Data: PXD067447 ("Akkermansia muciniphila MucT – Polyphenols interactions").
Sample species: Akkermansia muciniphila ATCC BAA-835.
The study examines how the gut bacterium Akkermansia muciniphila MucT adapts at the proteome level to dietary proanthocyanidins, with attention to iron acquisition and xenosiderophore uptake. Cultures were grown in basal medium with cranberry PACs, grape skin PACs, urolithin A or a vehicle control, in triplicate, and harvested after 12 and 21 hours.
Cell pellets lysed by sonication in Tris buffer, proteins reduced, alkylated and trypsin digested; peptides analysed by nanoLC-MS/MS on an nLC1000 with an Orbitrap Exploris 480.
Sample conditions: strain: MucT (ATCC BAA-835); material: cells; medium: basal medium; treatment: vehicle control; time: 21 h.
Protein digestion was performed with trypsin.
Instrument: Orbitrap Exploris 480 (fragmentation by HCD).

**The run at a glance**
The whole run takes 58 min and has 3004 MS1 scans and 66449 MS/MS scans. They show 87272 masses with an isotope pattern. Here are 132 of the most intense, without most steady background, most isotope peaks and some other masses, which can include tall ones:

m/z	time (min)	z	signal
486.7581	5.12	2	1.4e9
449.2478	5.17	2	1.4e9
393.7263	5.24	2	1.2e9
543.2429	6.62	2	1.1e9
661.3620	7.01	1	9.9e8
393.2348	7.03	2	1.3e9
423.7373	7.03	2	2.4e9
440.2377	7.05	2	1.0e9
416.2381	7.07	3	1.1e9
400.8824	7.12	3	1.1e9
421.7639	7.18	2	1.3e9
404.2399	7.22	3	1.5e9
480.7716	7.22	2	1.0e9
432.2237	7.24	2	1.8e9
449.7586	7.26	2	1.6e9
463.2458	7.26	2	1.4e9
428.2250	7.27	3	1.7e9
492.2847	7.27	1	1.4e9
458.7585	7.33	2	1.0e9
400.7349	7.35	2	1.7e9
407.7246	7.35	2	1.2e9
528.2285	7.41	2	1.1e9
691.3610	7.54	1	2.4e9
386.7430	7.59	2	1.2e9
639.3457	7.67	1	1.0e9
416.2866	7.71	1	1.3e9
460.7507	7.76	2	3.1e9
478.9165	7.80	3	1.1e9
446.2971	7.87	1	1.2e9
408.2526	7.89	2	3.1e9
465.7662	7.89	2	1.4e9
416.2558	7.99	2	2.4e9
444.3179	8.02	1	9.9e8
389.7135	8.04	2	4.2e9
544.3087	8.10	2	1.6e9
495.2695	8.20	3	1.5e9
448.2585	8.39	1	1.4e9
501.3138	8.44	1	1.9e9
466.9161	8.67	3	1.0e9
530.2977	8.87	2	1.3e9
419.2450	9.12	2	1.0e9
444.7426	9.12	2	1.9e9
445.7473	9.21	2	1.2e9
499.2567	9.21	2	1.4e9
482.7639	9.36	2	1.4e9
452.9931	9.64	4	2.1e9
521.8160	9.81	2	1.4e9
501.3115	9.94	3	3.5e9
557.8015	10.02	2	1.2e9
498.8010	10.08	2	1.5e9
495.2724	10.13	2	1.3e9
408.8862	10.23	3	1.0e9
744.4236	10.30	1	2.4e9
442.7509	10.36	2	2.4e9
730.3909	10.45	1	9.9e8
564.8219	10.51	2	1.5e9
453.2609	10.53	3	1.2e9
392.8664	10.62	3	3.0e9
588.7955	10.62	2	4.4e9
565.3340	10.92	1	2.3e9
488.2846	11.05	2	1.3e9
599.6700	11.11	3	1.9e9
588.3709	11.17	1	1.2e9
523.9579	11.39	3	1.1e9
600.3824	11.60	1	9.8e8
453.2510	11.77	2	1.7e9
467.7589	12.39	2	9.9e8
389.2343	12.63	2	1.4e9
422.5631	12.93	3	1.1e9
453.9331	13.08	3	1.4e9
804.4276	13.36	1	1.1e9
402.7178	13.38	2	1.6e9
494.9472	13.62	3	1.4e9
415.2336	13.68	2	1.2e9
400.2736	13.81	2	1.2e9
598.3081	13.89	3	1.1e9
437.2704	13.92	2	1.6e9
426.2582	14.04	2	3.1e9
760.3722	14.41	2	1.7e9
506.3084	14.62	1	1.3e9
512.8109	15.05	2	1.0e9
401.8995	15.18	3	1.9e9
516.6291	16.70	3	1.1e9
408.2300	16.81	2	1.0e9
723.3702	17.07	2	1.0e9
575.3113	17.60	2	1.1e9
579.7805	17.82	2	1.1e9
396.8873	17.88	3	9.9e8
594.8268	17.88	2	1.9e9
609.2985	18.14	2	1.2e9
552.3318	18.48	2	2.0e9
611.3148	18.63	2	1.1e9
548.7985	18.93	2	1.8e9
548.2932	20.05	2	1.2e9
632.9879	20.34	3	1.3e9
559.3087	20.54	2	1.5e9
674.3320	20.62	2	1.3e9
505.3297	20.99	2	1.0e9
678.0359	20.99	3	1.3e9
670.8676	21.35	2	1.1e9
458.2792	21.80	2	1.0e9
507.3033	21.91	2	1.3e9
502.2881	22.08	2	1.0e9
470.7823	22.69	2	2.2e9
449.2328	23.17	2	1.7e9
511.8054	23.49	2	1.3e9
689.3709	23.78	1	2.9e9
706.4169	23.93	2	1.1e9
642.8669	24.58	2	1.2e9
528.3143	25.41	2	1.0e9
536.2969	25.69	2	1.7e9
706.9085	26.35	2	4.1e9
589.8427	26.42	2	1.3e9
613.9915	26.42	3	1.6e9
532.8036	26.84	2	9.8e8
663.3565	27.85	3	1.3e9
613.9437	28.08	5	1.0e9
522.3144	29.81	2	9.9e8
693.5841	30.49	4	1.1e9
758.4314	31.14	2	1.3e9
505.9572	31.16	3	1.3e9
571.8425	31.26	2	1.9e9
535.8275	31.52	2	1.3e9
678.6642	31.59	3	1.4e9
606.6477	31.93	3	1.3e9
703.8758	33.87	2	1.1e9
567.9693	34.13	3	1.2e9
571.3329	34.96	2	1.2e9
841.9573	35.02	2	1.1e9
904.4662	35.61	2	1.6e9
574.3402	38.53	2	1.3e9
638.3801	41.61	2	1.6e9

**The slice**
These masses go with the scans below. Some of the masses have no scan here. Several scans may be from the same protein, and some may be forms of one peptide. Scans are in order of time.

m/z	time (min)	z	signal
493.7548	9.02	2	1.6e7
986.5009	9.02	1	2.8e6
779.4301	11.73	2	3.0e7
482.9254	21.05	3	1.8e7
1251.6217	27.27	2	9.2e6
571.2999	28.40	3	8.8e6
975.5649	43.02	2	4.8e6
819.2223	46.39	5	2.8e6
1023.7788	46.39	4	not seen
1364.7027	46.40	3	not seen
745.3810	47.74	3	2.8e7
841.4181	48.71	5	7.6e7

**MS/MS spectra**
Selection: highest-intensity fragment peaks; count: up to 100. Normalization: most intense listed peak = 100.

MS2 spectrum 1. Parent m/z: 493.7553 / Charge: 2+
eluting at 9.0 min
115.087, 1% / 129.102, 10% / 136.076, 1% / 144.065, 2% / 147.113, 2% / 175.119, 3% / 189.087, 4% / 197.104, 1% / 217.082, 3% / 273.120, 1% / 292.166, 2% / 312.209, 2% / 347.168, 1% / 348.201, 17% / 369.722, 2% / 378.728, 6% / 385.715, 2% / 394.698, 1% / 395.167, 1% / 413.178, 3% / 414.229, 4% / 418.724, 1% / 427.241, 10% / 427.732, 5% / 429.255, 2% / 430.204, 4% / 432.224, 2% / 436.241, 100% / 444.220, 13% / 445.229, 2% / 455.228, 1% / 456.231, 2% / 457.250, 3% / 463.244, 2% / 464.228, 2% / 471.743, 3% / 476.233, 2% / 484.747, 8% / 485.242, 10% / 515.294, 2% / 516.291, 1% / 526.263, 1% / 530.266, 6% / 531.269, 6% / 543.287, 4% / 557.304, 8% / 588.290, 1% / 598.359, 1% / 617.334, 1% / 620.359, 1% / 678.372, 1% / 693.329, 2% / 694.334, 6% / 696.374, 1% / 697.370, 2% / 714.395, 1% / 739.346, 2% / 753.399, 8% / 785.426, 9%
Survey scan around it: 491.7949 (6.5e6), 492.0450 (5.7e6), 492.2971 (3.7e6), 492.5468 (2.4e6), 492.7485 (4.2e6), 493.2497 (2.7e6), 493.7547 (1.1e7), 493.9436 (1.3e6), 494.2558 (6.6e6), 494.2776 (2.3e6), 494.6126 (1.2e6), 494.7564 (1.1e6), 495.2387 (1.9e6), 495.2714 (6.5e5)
Putative IDs:
  DTGRLPGRD (high)
From: LPS biosynthesis protein-like protein (Amuc_1750, B2UML2)
Annotated peaks: 347.168 = y3 +GRD; 444.220 = y4 +P; 557.304 = y5 +L; 385.715 = y7²⁺ +GR; 436.241 = y8²⁺ +T; 217.082 = b2 +DT; 430.204 = b4 +GR; 543.287 = b5 +L; 697.370 = b7 +PG; 427.241 = b8²⁺ +R; 273.120 = y2-NH3; 696.374 = y6-NH3; 348.201 = y6-H2O²⁺; 753.399 = y7-NH3; 427.732 = y8-NH3²⁺; 413.178 = b4-NH3; 526.263 = b5-NH3; 418.724 = b8-NH3²⁺; 189.087 = a2; 515.294 = a5; 484.747 = parent-H2O²⁺; 485.242 = parent-NH3²⁺

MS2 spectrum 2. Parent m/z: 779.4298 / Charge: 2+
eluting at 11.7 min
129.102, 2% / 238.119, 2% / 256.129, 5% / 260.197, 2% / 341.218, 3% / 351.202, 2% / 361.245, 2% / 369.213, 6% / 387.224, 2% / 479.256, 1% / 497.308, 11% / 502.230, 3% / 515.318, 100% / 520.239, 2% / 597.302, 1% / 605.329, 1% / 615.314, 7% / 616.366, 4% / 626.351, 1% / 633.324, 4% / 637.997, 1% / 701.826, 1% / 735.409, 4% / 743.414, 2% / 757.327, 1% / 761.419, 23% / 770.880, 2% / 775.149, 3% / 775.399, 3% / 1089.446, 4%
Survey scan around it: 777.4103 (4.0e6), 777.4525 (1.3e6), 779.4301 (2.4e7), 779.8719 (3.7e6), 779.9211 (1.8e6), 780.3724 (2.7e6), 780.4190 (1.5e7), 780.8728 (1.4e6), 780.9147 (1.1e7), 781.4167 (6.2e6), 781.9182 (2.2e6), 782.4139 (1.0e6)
Putative IDs: none found

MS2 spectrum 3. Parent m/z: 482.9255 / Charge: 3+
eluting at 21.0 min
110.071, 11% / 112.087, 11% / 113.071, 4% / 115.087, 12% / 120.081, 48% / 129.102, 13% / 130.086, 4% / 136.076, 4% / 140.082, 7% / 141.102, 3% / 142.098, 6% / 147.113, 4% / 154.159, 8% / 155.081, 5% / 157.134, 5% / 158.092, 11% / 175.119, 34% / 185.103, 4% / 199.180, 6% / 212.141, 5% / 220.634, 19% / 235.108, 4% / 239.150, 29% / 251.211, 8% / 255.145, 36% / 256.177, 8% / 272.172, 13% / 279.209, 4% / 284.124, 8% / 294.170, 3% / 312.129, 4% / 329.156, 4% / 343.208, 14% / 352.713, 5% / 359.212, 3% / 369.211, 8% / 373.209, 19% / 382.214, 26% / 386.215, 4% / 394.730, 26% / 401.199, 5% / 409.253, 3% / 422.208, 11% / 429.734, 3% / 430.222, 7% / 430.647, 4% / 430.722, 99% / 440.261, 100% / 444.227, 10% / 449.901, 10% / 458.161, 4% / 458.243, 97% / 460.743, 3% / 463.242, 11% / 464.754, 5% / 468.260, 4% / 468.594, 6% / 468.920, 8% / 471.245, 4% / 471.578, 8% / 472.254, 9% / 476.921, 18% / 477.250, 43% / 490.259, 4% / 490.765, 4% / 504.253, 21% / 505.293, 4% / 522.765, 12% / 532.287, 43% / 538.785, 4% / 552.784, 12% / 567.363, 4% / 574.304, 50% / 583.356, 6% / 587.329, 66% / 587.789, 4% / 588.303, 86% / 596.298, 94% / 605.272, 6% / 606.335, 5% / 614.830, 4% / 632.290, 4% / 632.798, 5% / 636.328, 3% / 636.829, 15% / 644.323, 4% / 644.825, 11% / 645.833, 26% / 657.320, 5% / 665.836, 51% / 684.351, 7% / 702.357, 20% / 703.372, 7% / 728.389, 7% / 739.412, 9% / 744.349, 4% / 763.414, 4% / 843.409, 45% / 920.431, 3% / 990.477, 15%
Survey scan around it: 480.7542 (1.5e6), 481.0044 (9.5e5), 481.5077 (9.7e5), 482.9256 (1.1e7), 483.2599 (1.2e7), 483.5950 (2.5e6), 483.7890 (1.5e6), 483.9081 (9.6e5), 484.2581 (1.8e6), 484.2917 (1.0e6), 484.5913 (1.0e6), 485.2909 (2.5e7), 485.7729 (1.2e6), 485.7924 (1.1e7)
Putative IDs:
  VRFEGRDFPAPR (high)
From: LPS biosynthesis protein-like protein (Amuc_1750, B2UML2)
Annotated peaks: 175.119 = y1 +R; 272.172 = y2 +P; 343.208 = y3 +A; 440.261 = y4 +P; 220.634 = y4²⁺; 587.329 = y5 +F; 294.170 = y5²⁺; 702.357 = y6 +D; 429.734 = y7²⁺ +R; 458.243 = y8²⁺ +G; 522.765 = y9²⁺ +E; 596.298 = y10²⁺ +F; 449.901 = y11³⁺ +R; 256.177 = b2 +VR; 532.287 = b4 +FE; 373.209 = b6²⁺ +GR; 430.722 = b7²⁺ +D; 504.253 = b8²⁺ +F; 552.784 = b9²⁺ +P; 588.303 = b10²⁺ +A; 636.829 = b11²⁺ +P; 158.092 = y1-NH3; 255.145 = y2-NH3; 684.351 = y6-H2O; 587.789 = y10-NH3²⁺; 665.836 = y11-NH3²⁺; 239.150 = b2-NH3; 120.081 = b2-NH3²⁺; 386.215 = b3-NH3; 728.389 = b6-NH3; 843.409 = b7-NH3; 422.208 = b7-NH3²⁺; 990.477 = b8-NH3; 476.921 = parent-H2O³⁺; 477.250 = parent-NH3³⁺; 329.156 = int. GRD; 112.087 = imm(R-NH3)

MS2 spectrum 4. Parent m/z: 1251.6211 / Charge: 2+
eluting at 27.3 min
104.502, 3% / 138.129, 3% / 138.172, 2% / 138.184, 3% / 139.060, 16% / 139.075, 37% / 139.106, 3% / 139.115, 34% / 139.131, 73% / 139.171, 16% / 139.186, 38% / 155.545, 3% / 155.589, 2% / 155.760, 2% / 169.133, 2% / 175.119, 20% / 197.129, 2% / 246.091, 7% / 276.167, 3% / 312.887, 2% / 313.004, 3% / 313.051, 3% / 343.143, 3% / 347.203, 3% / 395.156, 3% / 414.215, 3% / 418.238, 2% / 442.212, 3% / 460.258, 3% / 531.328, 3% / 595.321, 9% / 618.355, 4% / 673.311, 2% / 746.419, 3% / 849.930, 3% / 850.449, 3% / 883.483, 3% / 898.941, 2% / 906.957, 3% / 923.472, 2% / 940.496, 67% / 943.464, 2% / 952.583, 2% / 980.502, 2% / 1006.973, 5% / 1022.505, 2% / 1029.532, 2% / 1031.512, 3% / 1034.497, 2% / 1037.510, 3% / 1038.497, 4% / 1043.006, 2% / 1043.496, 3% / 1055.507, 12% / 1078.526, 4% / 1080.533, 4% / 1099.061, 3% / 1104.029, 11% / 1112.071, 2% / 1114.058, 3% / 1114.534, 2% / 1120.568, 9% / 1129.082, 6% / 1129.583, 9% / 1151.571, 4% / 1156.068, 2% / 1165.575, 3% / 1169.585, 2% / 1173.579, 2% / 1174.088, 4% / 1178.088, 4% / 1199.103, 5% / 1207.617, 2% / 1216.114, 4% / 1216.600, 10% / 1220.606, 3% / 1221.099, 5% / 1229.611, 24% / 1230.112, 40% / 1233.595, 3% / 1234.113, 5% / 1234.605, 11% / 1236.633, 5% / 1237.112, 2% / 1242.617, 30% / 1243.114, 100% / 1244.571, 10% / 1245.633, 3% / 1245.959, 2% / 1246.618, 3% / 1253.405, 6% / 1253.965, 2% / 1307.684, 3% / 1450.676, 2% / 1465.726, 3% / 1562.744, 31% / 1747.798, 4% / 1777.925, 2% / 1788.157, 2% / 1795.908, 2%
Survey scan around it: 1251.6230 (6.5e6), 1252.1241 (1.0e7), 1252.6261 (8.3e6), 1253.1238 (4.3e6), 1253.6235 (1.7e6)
Putative IDs: no confident match

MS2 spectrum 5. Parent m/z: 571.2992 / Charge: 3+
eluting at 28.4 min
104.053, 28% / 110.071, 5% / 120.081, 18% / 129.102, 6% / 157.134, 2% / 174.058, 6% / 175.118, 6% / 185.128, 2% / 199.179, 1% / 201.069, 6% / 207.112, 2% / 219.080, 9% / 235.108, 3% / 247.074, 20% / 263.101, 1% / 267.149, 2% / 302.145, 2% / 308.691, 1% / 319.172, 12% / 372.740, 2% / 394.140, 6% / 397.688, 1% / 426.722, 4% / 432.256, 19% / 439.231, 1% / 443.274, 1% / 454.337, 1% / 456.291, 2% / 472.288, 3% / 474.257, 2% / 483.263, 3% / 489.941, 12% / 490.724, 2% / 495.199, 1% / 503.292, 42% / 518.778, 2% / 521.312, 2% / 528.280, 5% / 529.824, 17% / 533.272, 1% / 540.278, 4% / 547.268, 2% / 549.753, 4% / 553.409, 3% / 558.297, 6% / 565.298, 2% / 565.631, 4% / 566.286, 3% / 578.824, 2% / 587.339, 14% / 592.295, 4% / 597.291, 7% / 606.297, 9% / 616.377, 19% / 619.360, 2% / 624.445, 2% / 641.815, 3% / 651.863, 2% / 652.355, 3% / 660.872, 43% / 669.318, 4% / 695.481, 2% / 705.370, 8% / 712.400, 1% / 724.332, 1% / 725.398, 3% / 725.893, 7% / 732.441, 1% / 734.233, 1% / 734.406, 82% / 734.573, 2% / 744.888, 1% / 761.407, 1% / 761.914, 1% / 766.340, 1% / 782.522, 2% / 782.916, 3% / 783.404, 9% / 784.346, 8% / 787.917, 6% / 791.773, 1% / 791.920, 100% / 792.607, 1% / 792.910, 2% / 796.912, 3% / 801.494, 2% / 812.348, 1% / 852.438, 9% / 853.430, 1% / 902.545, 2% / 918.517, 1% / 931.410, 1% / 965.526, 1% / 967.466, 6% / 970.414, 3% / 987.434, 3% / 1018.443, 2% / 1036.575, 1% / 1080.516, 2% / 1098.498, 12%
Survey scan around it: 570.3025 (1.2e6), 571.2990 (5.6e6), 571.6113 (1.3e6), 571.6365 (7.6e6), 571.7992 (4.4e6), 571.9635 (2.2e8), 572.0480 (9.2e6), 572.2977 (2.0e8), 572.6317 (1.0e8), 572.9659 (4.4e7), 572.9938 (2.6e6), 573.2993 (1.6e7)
Putative IDs:
  HSFRHEWLFPLSR (fairly high)
From: LPS biosynthesis protein-like protein (Amuc_1750, B2UML2)
Annotated peaks: 175.118 = y1 +R; 472.288 = y4 +PLS; 619.360 = y5 +F; 732.441 = y6 +L; 918.517 = y7 +W; 787.917 = y12²⁺; 397.688 = b6²⁺; 490.724 = b7²⁺ +W; 547.268 = b8²⁺ +L; 565.298 = parent-H2O³⁺; 565.631 = parent-NH3³⁺; 110.071 = imm(H); 120.081 = imm(F)
Likely interfering peptide: MDFFDRTGKIAIGSR (3+), giving 247.074 = b2; 319.172 = y3; 394.140 = b3; 432.256 = y4; 503.292 = y5; 616.377 = y6; 801.494 = y8; 902.545 = y9; 1098.498 = b9

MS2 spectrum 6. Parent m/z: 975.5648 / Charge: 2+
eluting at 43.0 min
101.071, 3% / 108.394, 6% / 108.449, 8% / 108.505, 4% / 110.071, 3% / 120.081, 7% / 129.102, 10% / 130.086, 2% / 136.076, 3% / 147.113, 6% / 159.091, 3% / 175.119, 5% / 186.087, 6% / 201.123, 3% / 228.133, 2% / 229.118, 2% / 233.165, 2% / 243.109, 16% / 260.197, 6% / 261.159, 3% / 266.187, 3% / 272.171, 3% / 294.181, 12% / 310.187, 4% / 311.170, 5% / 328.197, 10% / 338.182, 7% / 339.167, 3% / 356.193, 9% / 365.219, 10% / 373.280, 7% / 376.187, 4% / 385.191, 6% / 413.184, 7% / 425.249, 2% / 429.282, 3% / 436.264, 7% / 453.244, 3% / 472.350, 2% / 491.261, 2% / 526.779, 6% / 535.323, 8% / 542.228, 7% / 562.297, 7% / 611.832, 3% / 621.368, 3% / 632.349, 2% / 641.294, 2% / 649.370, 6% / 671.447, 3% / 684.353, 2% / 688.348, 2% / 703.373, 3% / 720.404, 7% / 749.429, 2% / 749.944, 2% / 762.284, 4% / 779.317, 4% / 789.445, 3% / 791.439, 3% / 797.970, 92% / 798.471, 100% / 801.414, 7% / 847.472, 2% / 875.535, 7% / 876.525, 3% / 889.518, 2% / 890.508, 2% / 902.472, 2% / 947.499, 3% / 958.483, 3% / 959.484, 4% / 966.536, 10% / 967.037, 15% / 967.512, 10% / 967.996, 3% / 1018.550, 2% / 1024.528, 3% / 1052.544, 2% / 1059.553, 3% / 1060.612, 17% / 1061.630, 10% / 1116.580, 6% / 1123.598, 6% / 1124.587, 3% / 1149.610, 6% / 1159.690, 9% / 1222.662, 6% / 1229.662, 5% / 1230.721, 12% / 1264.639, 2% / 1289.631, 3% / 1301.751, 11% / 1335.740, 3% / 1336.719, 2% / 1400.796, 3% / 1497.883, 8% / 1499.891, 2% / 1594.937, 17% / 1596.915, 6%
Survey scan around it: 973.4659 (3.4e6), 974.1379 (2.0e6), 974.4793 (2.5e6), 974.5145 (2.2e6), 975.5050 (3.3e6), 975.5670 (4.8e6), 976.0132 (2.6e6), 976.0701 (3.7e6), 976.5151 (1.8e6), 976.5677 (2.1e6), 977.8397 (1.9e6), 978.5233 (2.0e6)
Putative IDs:
  QGGLPPVAAVGQGFGAAVLLK (high)
From: Alpha/beta hydrolase (Amuc_1511, B2ULE5)
Annotated peaks: 147.113 = y1 +K; 260.197 = y2 +L; 373.280 = y3 +L; 472.350 = y4 +V; 671.447 = y7 +GAA; 875.535 = y9 +GF; 1060.612 = y11 +GQ; 1159.690 = y12 +V; 1230.721 = y13 +A; 1301.751 = y14 +A; 1497.883 = y16 +PV; 1594.937 = y17 +P; 797.970 = y17²⁺; 186.087 = b2 +QG; 243.109 = b3 +G; 356.193 = b4 +L; 453.244 = b5 +P; 649.370 = b7 +PV; 720.404 = b8 +A; 791.439 = b9 +A; 890.508 = b10 +V; 1336.719 = b15; 129.102 = y1-H2O; 130.086 = y1-NH3; 789.445 = y17-NH3²⁺; 338.182 = b4-H2O; 339.167 = b4-NH3; 632.349 = b7-NH3; 703.373 = b8-NH3; 101.071 = a1; 328.197 = a4; 425.249 = a5; 621.368 = a7; 967.037 = parent-NH3²⁺; 228.133 = int. GGL; 294.181 = int. PPV; 365.219 = int. GLPP; 535.323 = int. PPVAAV; 120.081 = imm(F); 798.471 = y17²⁺ M+1

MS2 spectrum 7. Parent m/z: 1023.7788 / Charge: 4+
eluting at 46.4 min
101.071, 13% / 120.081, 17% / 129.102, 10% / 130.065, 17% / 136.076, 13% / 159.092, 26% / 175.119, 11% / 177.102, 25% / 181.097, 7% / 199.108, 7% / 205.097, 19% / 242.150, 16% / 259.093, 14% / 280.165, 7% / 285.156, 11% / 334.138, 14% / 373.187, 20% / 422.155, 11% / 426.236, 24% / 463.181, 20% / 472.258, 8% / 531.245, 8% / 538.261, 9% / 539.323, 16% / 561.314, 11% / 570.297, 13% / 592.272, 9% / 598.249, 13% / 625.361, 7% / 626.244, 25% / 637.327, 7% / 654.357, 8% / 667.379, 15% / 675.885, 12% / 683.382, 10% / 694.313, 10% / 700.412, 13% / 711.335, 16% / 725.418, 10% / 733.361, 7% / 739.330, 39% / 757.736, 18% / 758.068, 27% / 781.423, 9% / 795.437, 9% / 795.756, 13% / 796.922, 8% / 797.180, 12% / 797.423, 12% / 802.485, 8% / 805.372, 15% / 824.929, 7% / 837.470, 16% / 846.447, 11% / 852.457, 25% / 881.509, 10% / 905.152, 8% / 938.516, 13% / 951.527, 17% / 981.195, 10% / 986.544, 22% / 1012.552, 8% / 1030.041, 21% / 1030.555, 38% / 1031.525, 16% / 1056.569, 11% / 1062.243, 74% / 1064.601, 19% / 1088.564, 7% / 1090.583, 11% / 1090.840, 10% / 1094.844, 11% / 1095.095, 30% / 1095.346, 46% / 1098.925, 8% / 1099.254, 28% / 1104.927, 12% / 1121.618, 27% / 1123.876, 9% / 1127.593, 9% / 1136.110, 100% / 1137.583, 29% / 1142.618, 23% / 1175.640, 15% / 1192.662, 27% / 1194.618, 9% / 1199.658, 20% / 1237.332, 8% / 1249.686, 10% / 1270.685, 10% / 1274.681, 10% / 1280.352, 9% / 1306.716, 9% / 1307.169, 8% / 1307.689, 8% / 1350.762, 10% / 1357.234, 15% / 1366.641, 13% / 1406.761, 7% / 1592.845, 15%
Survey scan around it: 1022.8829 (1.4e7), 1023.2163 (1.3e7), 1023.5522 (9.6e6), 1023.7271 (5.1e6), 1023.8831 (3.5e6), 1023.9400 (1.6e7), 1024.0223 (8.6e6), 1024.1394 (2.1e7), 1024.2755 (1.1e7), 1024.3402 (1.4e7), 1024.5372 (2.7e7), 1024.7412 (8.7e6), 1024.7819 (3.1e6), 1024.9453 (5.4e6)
Putative IDs:
  IPEMVLYGQYGDWGVLPDSPPVHFDLNHISKEVLAR (fairly high)
From: LPS biosynthesis protein-like protein (Amuc_1750, B2UML2)
Annotated peaks: 175.119 = y1 +R; 802.485 = y7; 986.544 = y17²⁺; 1136.110 = y20²⁺ +PDS; 757.736 = y20³⁺; 1192.662 = y21²⁺ +L; 795.437 = y21³⁺; 1270.685 = y23²⁺ +GV; 570.297 = b5; 683.382 = b6 +L; 846.447 = b7 +Y; 1031.525 = b9 +GQ; 1366.641 = b12 +YGD; 1127.593 = y20-NH3²⁺; 733.361 = int. PEMVLY; 101.071 = imm(Q); 120.081 = imm(F); 136.076 = imm(Y); 159.092 = imm(W); 758.068 = y20³⁺ M+1

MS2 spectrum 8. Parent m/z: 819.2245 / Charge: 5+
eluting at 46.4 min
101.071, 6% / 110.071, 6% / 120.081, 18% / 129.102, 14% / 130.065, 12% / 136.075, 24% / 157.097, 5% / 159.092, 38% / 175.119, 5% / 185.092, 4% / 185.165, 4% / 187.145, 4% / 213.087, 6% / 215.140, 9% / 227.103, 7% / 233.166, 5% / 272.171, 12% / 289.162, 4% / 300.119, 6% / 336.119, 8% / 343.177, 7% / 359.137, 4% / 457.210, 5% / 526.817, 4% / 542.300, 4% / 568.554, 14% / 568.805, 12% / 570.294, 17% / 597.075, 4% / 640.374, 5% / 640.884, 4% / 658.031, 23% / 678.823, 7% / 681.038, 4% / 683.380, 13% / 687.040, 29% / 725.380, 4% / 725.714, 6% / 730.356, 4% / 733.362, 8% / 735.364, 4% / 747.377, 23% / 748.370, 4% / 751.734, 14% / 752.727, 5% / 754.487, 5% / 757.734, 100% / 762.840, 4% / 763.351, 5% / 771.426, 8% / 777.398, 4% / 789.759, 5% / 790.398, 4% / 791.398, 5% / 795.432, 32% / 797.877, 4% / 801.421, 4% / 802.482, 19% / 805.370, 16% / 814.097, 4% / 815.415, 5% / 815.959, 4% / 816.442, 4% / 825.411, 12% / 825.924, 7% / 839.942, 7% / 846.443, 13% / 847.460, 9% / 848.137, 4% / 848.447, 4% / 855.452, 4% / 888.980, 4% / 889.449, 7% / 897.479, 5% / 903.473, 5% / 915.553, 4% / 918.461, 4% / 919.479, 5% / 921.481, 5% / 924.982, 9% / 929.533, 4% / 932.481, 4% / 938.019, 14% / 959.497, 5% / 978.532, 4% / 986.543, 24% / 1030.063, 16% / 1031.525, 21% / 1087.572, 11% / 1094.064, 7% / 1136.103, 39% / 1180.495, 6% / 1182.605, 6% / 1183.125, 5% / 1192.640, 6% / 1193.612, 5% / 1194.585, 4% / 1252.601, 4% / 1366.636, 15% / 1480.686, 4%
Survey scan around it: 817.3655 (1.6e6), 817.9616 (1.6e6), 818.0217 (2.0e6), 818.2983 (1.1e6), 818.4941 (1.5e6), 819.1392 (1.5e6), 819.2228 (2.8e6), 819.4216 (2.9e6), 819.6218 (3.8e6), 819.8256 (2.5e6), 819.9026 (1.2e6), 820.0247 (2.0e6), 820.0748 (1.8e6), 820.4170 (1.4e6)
Same neutral mass as scan 7, in a different charge state and at about the same time. The peaks in common include scan 7's b12, y1, y7, y17²⁺, y20²⁺, y20³⁺, y21²⁺ and y21³⁺.
Putative IDs:
  IPEMVLYGQYGDWGVLPDSPPVHFDLNHISKEVLAR (high)
From: LPS biosynthesis protein-like protein (Amuc_1750, B2UML2)
Annotated peaks: 175.119 = y1 +R; 802.482 = y7; 915.553 = y8 +I; 526.817 = y9²⁺ +H; 640.374 = y11²⁺ +LN; 771.426 = y13²⁺ +FD; 938.019 = y16²⁺ +PVH; 986.543 = y17²⁺ +P; 658.031 = y17³⁺; 1030.063 = y18²⁺ +S; 687.040 = y18³⁺; 1087.572 = y19²⁺ +D; 725.380 = y19³⁺; 1136.103 = y20²⁺ +P; 757.734 = y20³⁺; 1192.640 = y21²⁺ +L; 795.432 = y21³⁺; 847.460 = y23³⁺ +GV; 570.294 = b5; 683.380 = b6 +L; 846.443 = b7 +Y; 903.473 = b8 +G; 1031.525 = b9 +Q; 1194.585 = b10 +Y; 1366.636 = b12 +GD; 542.300 = a5; 129.102 = int. GV-CO; 157.097 = int. GV; 185.092 = int. SP; 213.087 = int. PD; 227.103 = int. PE; 300.119 = int. PDS; 336.119 = int. YGD; 343.177 = int. WGV; 359.137 = int. GDW; 457.210 = int. PEMV; 733.362 = int. PEMVLY; 101.071 = imm(Q); 110.071 = imm(H); 120.081 = imm(F); 136.075 = imm(Y); 159.092 = imm(W); 725.714 = y19³⁺ M+1

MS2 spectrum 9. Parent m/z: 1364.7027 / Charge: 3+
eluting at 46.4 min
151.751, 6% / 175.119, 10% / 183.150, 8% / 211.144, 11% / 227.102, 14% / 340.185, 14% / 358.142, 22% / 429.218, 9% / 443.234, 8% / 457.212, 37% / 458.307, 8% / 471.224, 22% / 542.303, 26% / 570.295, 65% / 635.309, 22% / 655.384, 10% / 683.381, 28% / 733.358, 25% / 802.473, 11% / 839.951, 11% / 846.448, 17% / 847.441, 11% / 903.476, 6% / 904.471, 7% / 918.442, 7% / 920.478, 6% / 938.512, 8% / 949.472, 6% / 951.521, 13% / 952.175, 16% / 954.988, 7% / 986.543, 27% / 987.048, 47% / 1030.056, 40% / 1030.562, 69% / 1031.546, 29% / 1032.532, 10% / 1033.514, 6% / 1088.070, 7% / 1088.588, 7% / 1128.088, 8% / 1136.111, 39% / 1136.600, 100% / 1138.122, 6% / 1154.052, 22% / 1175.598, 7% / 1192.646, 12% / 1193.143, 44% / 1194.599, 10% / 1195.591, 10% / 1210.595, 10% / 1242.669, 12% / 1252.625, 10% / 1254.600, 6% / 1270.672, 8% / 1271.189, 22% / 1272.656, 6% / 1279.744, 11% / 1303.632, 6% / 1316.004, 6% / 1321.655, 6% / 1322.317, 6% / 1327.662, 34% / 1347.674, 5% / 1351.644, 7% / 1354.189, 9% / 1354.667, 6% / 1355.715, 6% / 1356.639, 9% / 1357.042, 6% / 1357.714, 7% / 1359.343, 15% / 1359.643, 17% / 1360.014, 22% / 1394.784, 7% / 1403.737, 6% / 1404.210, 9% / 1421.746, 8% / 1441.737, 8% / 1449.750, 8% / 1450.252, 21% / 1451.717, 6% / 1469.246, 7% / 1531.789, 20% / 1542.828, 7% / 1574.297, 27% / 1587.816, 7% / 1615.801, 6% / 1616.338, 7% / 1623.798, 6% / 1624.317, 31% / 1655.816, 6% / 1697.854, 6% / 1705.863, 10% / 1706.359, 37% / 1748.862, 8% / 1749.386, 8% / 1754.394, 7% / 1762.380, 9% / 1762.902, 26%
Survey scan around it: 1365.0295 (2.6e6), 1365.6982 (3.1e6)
Same neutral mass as scan 8, at another charge and at about the same time. Shared peaks include scan 8's b8, b10, y1, y7, y17²⁺, y18²⁺, y20²⁺ and y21²⁺.
Putative IDs:
  IPEMVLYGQYGDWGVLPDSPPVHFDLNHISKEVLAR (high)
From: LPS biosynthesis protein-like protein (Amuc_1750, B2UML2)
Annotated peaks: 175.119 = y1 +R; 458.307 = y4 +VLA; 802.473 = y7 +SKE; 1279.744 = y11; 1394.784 = y12 +D; 839.951 = y14²⁺ +HF; 986.543 = y17²⁺ +PPV; 1030.056 = y18²⁺ +S; 1136.111 = y20²⁺ +PD; 1192.646 = y21²⁺ +L; 1270.672 = y23²⁺ +GV; 1449.750 = y26²⁺ +GDW; 1623.798 = y29²⁺ +GQY; 211.144 = b2 +IP; 340.185 = b3 +E; 471.224 = b4 +M; 570.295 = b5 +V; 683.381 = b6 +L; 846.448 = b7 +Y; 903.476 = b8 +G; 1194.599 = b10 +QY; 183.150 = a2; 443.234 = a4; 542.303 = a5; 655.384 = a6; 358.142 = int. PEM; 457.212 = int. PEMV; 733.358 = int. PEMVLY; 987.048 = y17²⁺ M+1; 1030.562 = y18²⁺ M+1; 1450.252 = y26²⁺ M+1

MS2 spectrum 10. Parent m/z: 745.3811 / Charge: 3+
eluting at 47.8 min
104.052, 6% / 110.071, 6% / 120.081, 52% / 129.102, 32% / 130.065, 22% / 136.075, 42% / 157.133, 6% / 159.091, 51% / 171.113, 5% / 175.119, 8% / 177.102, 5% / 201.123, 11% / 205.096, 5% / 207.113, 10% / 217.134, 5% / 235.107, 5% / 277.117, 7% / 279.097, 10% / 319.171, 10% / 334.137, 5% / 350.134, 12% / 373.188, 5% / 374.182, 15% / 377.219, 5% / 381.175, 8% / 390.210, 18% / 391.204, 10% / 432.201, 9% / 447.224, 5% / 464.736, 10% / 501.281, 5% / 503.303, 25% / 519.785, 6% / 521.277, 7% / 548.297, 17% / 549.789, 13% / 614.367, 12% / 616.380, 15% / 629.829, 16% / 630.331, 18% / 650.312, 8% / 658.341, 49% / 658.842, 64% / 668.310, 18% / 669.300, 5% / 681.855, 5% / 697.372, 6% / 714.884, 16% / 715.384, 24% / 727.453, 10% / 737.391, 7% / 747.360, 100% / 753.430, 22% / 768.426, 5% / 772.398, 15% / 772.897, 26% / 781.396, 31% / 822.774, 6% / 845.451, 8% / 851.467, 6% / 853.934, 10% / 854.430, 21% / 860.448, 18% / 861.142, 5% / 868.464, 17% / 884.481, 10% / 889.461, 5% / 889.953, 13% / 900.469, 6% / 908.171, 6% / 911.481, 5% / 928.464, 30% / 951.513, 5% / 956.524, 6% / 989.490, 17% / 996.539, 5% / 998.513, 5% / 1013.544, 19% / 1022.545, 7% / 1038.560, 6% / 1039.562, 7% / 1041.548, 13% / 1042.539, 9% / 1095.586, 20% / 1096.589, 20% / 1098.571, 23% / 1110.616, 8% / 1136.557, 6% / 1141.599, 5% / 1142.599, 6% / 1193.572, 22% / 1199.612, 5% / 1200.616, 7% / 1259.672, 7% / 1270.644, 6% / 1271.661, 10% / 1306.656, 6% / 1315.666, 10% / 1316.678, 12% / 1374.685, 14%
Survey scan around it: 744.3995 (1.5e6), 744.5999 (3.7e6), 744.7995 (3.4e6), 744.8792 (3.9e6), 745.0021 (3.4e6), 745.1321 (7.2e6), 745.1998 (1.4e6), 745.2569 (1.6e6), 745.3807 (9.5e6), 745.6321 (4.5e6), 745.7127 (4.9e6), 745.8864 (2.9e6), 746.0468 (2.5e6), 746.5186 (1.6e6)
Putative IDs:
  RPADGGNIFLGFEIPFAGPCR (high)
From: LPS biosynthesis protein-like protein (Amuc_1750, B2UML2)
Annotated peaks: 175.119 = y1 +R; 432.201 = y4 +GPC; 650.312 = y6 +FA; 747.360 = y7 +P; 374.182 = y7²⁺; 860.448 = y8 +I; 989.490 = y9 +E; 1136.557 = y10 +F; 1193.572 = y11 +G; 1306.656 = y12 +L; 668.310 = b7; 781.396 = b8 +I; 391.204 = b8²⁺; 928.464 = b9 +F; 464.736 = b9²⁺; 1041.548 = b10 +L; 521.277 = b10²⁺; 1098.571 = b11 +G; 549.789 = b11²⁺; 1374.685 = b13 +FE; 900.469 = a9; 334.137 = int. GFE; 373.188 = int. PFAG; 447.224 = int. LGFE; 120.081 = imm(F)
Likely interfering peptide: KSVWILGGDGWAYDIGYGGLDHILASGR (4+), giving 319.171 = y3; 390.210 = y4; 501.281 = b4; 614.367 = b5; 616.380 = y6; 727.453 = b6; 868.464 = y8; 956.524 = b9; 1013.544 = b10; 1095.586 = y11

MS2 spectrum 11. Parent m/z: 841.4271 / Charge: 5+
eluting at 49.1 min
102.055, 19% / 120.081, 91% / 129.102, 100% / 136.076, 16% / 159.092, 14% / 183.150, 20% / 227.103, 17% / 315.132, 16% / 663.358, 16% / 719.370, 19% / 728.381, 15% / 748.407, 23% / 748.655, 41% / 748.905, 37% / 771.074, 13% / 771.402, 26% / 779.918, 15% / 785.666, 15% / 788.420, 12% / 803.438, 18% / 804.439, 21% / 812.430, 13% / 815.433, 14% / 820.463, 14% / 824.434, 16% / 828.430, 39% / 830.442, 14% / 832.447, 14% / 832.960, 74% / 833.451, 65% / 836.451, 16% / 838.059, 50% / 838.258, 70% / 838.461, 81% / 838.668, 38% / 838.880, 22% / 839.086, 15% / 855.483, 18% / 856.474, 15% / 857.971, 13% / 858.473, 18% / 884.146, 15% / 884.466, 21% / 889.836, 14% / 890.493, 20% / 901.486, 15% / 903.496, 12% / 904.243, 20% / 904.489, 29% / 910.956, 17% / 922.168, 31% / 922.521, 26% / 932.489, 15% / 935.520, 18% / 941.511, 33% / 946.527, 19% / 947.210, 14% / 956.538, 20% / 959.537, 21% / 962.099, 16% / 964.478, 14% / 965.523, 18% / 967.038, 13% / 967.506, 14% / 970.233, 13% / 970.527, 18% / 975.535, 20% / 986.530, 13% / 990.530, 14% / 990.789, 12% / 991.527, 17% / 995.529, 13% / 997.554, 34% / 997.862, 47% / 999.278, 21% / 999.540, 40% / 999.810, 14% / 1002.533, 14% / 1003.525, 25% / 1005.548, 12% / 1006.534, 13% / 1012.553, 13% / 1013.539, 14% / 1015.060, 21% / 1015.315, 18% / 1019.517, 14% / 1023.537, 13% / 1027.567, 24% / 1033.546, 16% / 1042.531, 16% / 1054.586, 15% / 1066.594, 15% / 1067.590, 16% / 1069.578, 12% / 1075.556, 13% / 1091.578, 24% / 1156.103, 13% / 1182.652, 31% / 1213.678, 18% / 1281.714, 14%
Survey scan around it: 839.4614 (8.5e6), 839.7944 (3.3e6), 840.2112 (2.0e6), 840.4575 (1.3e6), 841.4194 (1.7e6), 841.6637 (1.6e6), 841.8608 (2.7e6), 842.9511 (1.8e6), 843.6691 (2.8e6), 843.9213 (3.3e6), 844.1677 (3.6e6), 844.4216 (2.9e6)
Putative IDs: unassigned

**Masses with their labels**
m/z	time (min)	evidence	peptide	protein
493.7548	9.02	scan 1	DTGRLPGRD	LPS biosynthesis protein-like protein (B2UML2)
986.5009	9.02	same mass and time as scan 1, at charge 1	DTGRLPGRD	LPS biosynthesis protein-like protein (B2UML2)
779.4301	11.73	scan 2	unknown	-
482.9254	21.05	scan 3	VRFEGRDFPAPR	LPS biosynthesis protein-like protein (B2UML2)
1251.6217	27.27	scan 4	unknown	-
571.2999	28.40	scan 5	HSFRHEWLFPLSR	LPS biosynthesis protein-like protein (B2UML2)
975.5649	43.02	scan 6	QGGLPPVAAVGQGFGAAVLLK	Alpha/beta hydrolase (B2ULE5)
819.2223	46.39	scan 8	IPEMVLYGQYGDWGVLPDSPPVHFDLNHISKEVLAR	LPS biosynthesis protein-like protein (B2UML2)
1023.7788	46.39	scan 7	IPEMVLYGQYGDWGVLPDSPPVHFDLNHISKEVLAR	LPS biosynthesis protein-like protein (B2UML2)
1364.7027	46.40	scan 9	IPEMVLYGQYGDWGVLPDSPPVHFDLNHISKEVLAR	LPS biosynthesis protein-like protein (B2UML2)
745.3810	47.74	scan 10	RPADGGNIFLGFEIPFAGPCR	LPS biosynthesis protein-like protein (B2UML2)
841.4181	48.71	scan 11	unknown	-

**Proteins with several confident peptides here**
- Scans 1, 3, 5, 7, 8, 9 and 10: 5 peptides of LPS biosynthesis protein-like protein (Amuc_1750, B2UML2). These scans cover residues 243-324 and 330-338 of its 338 residues.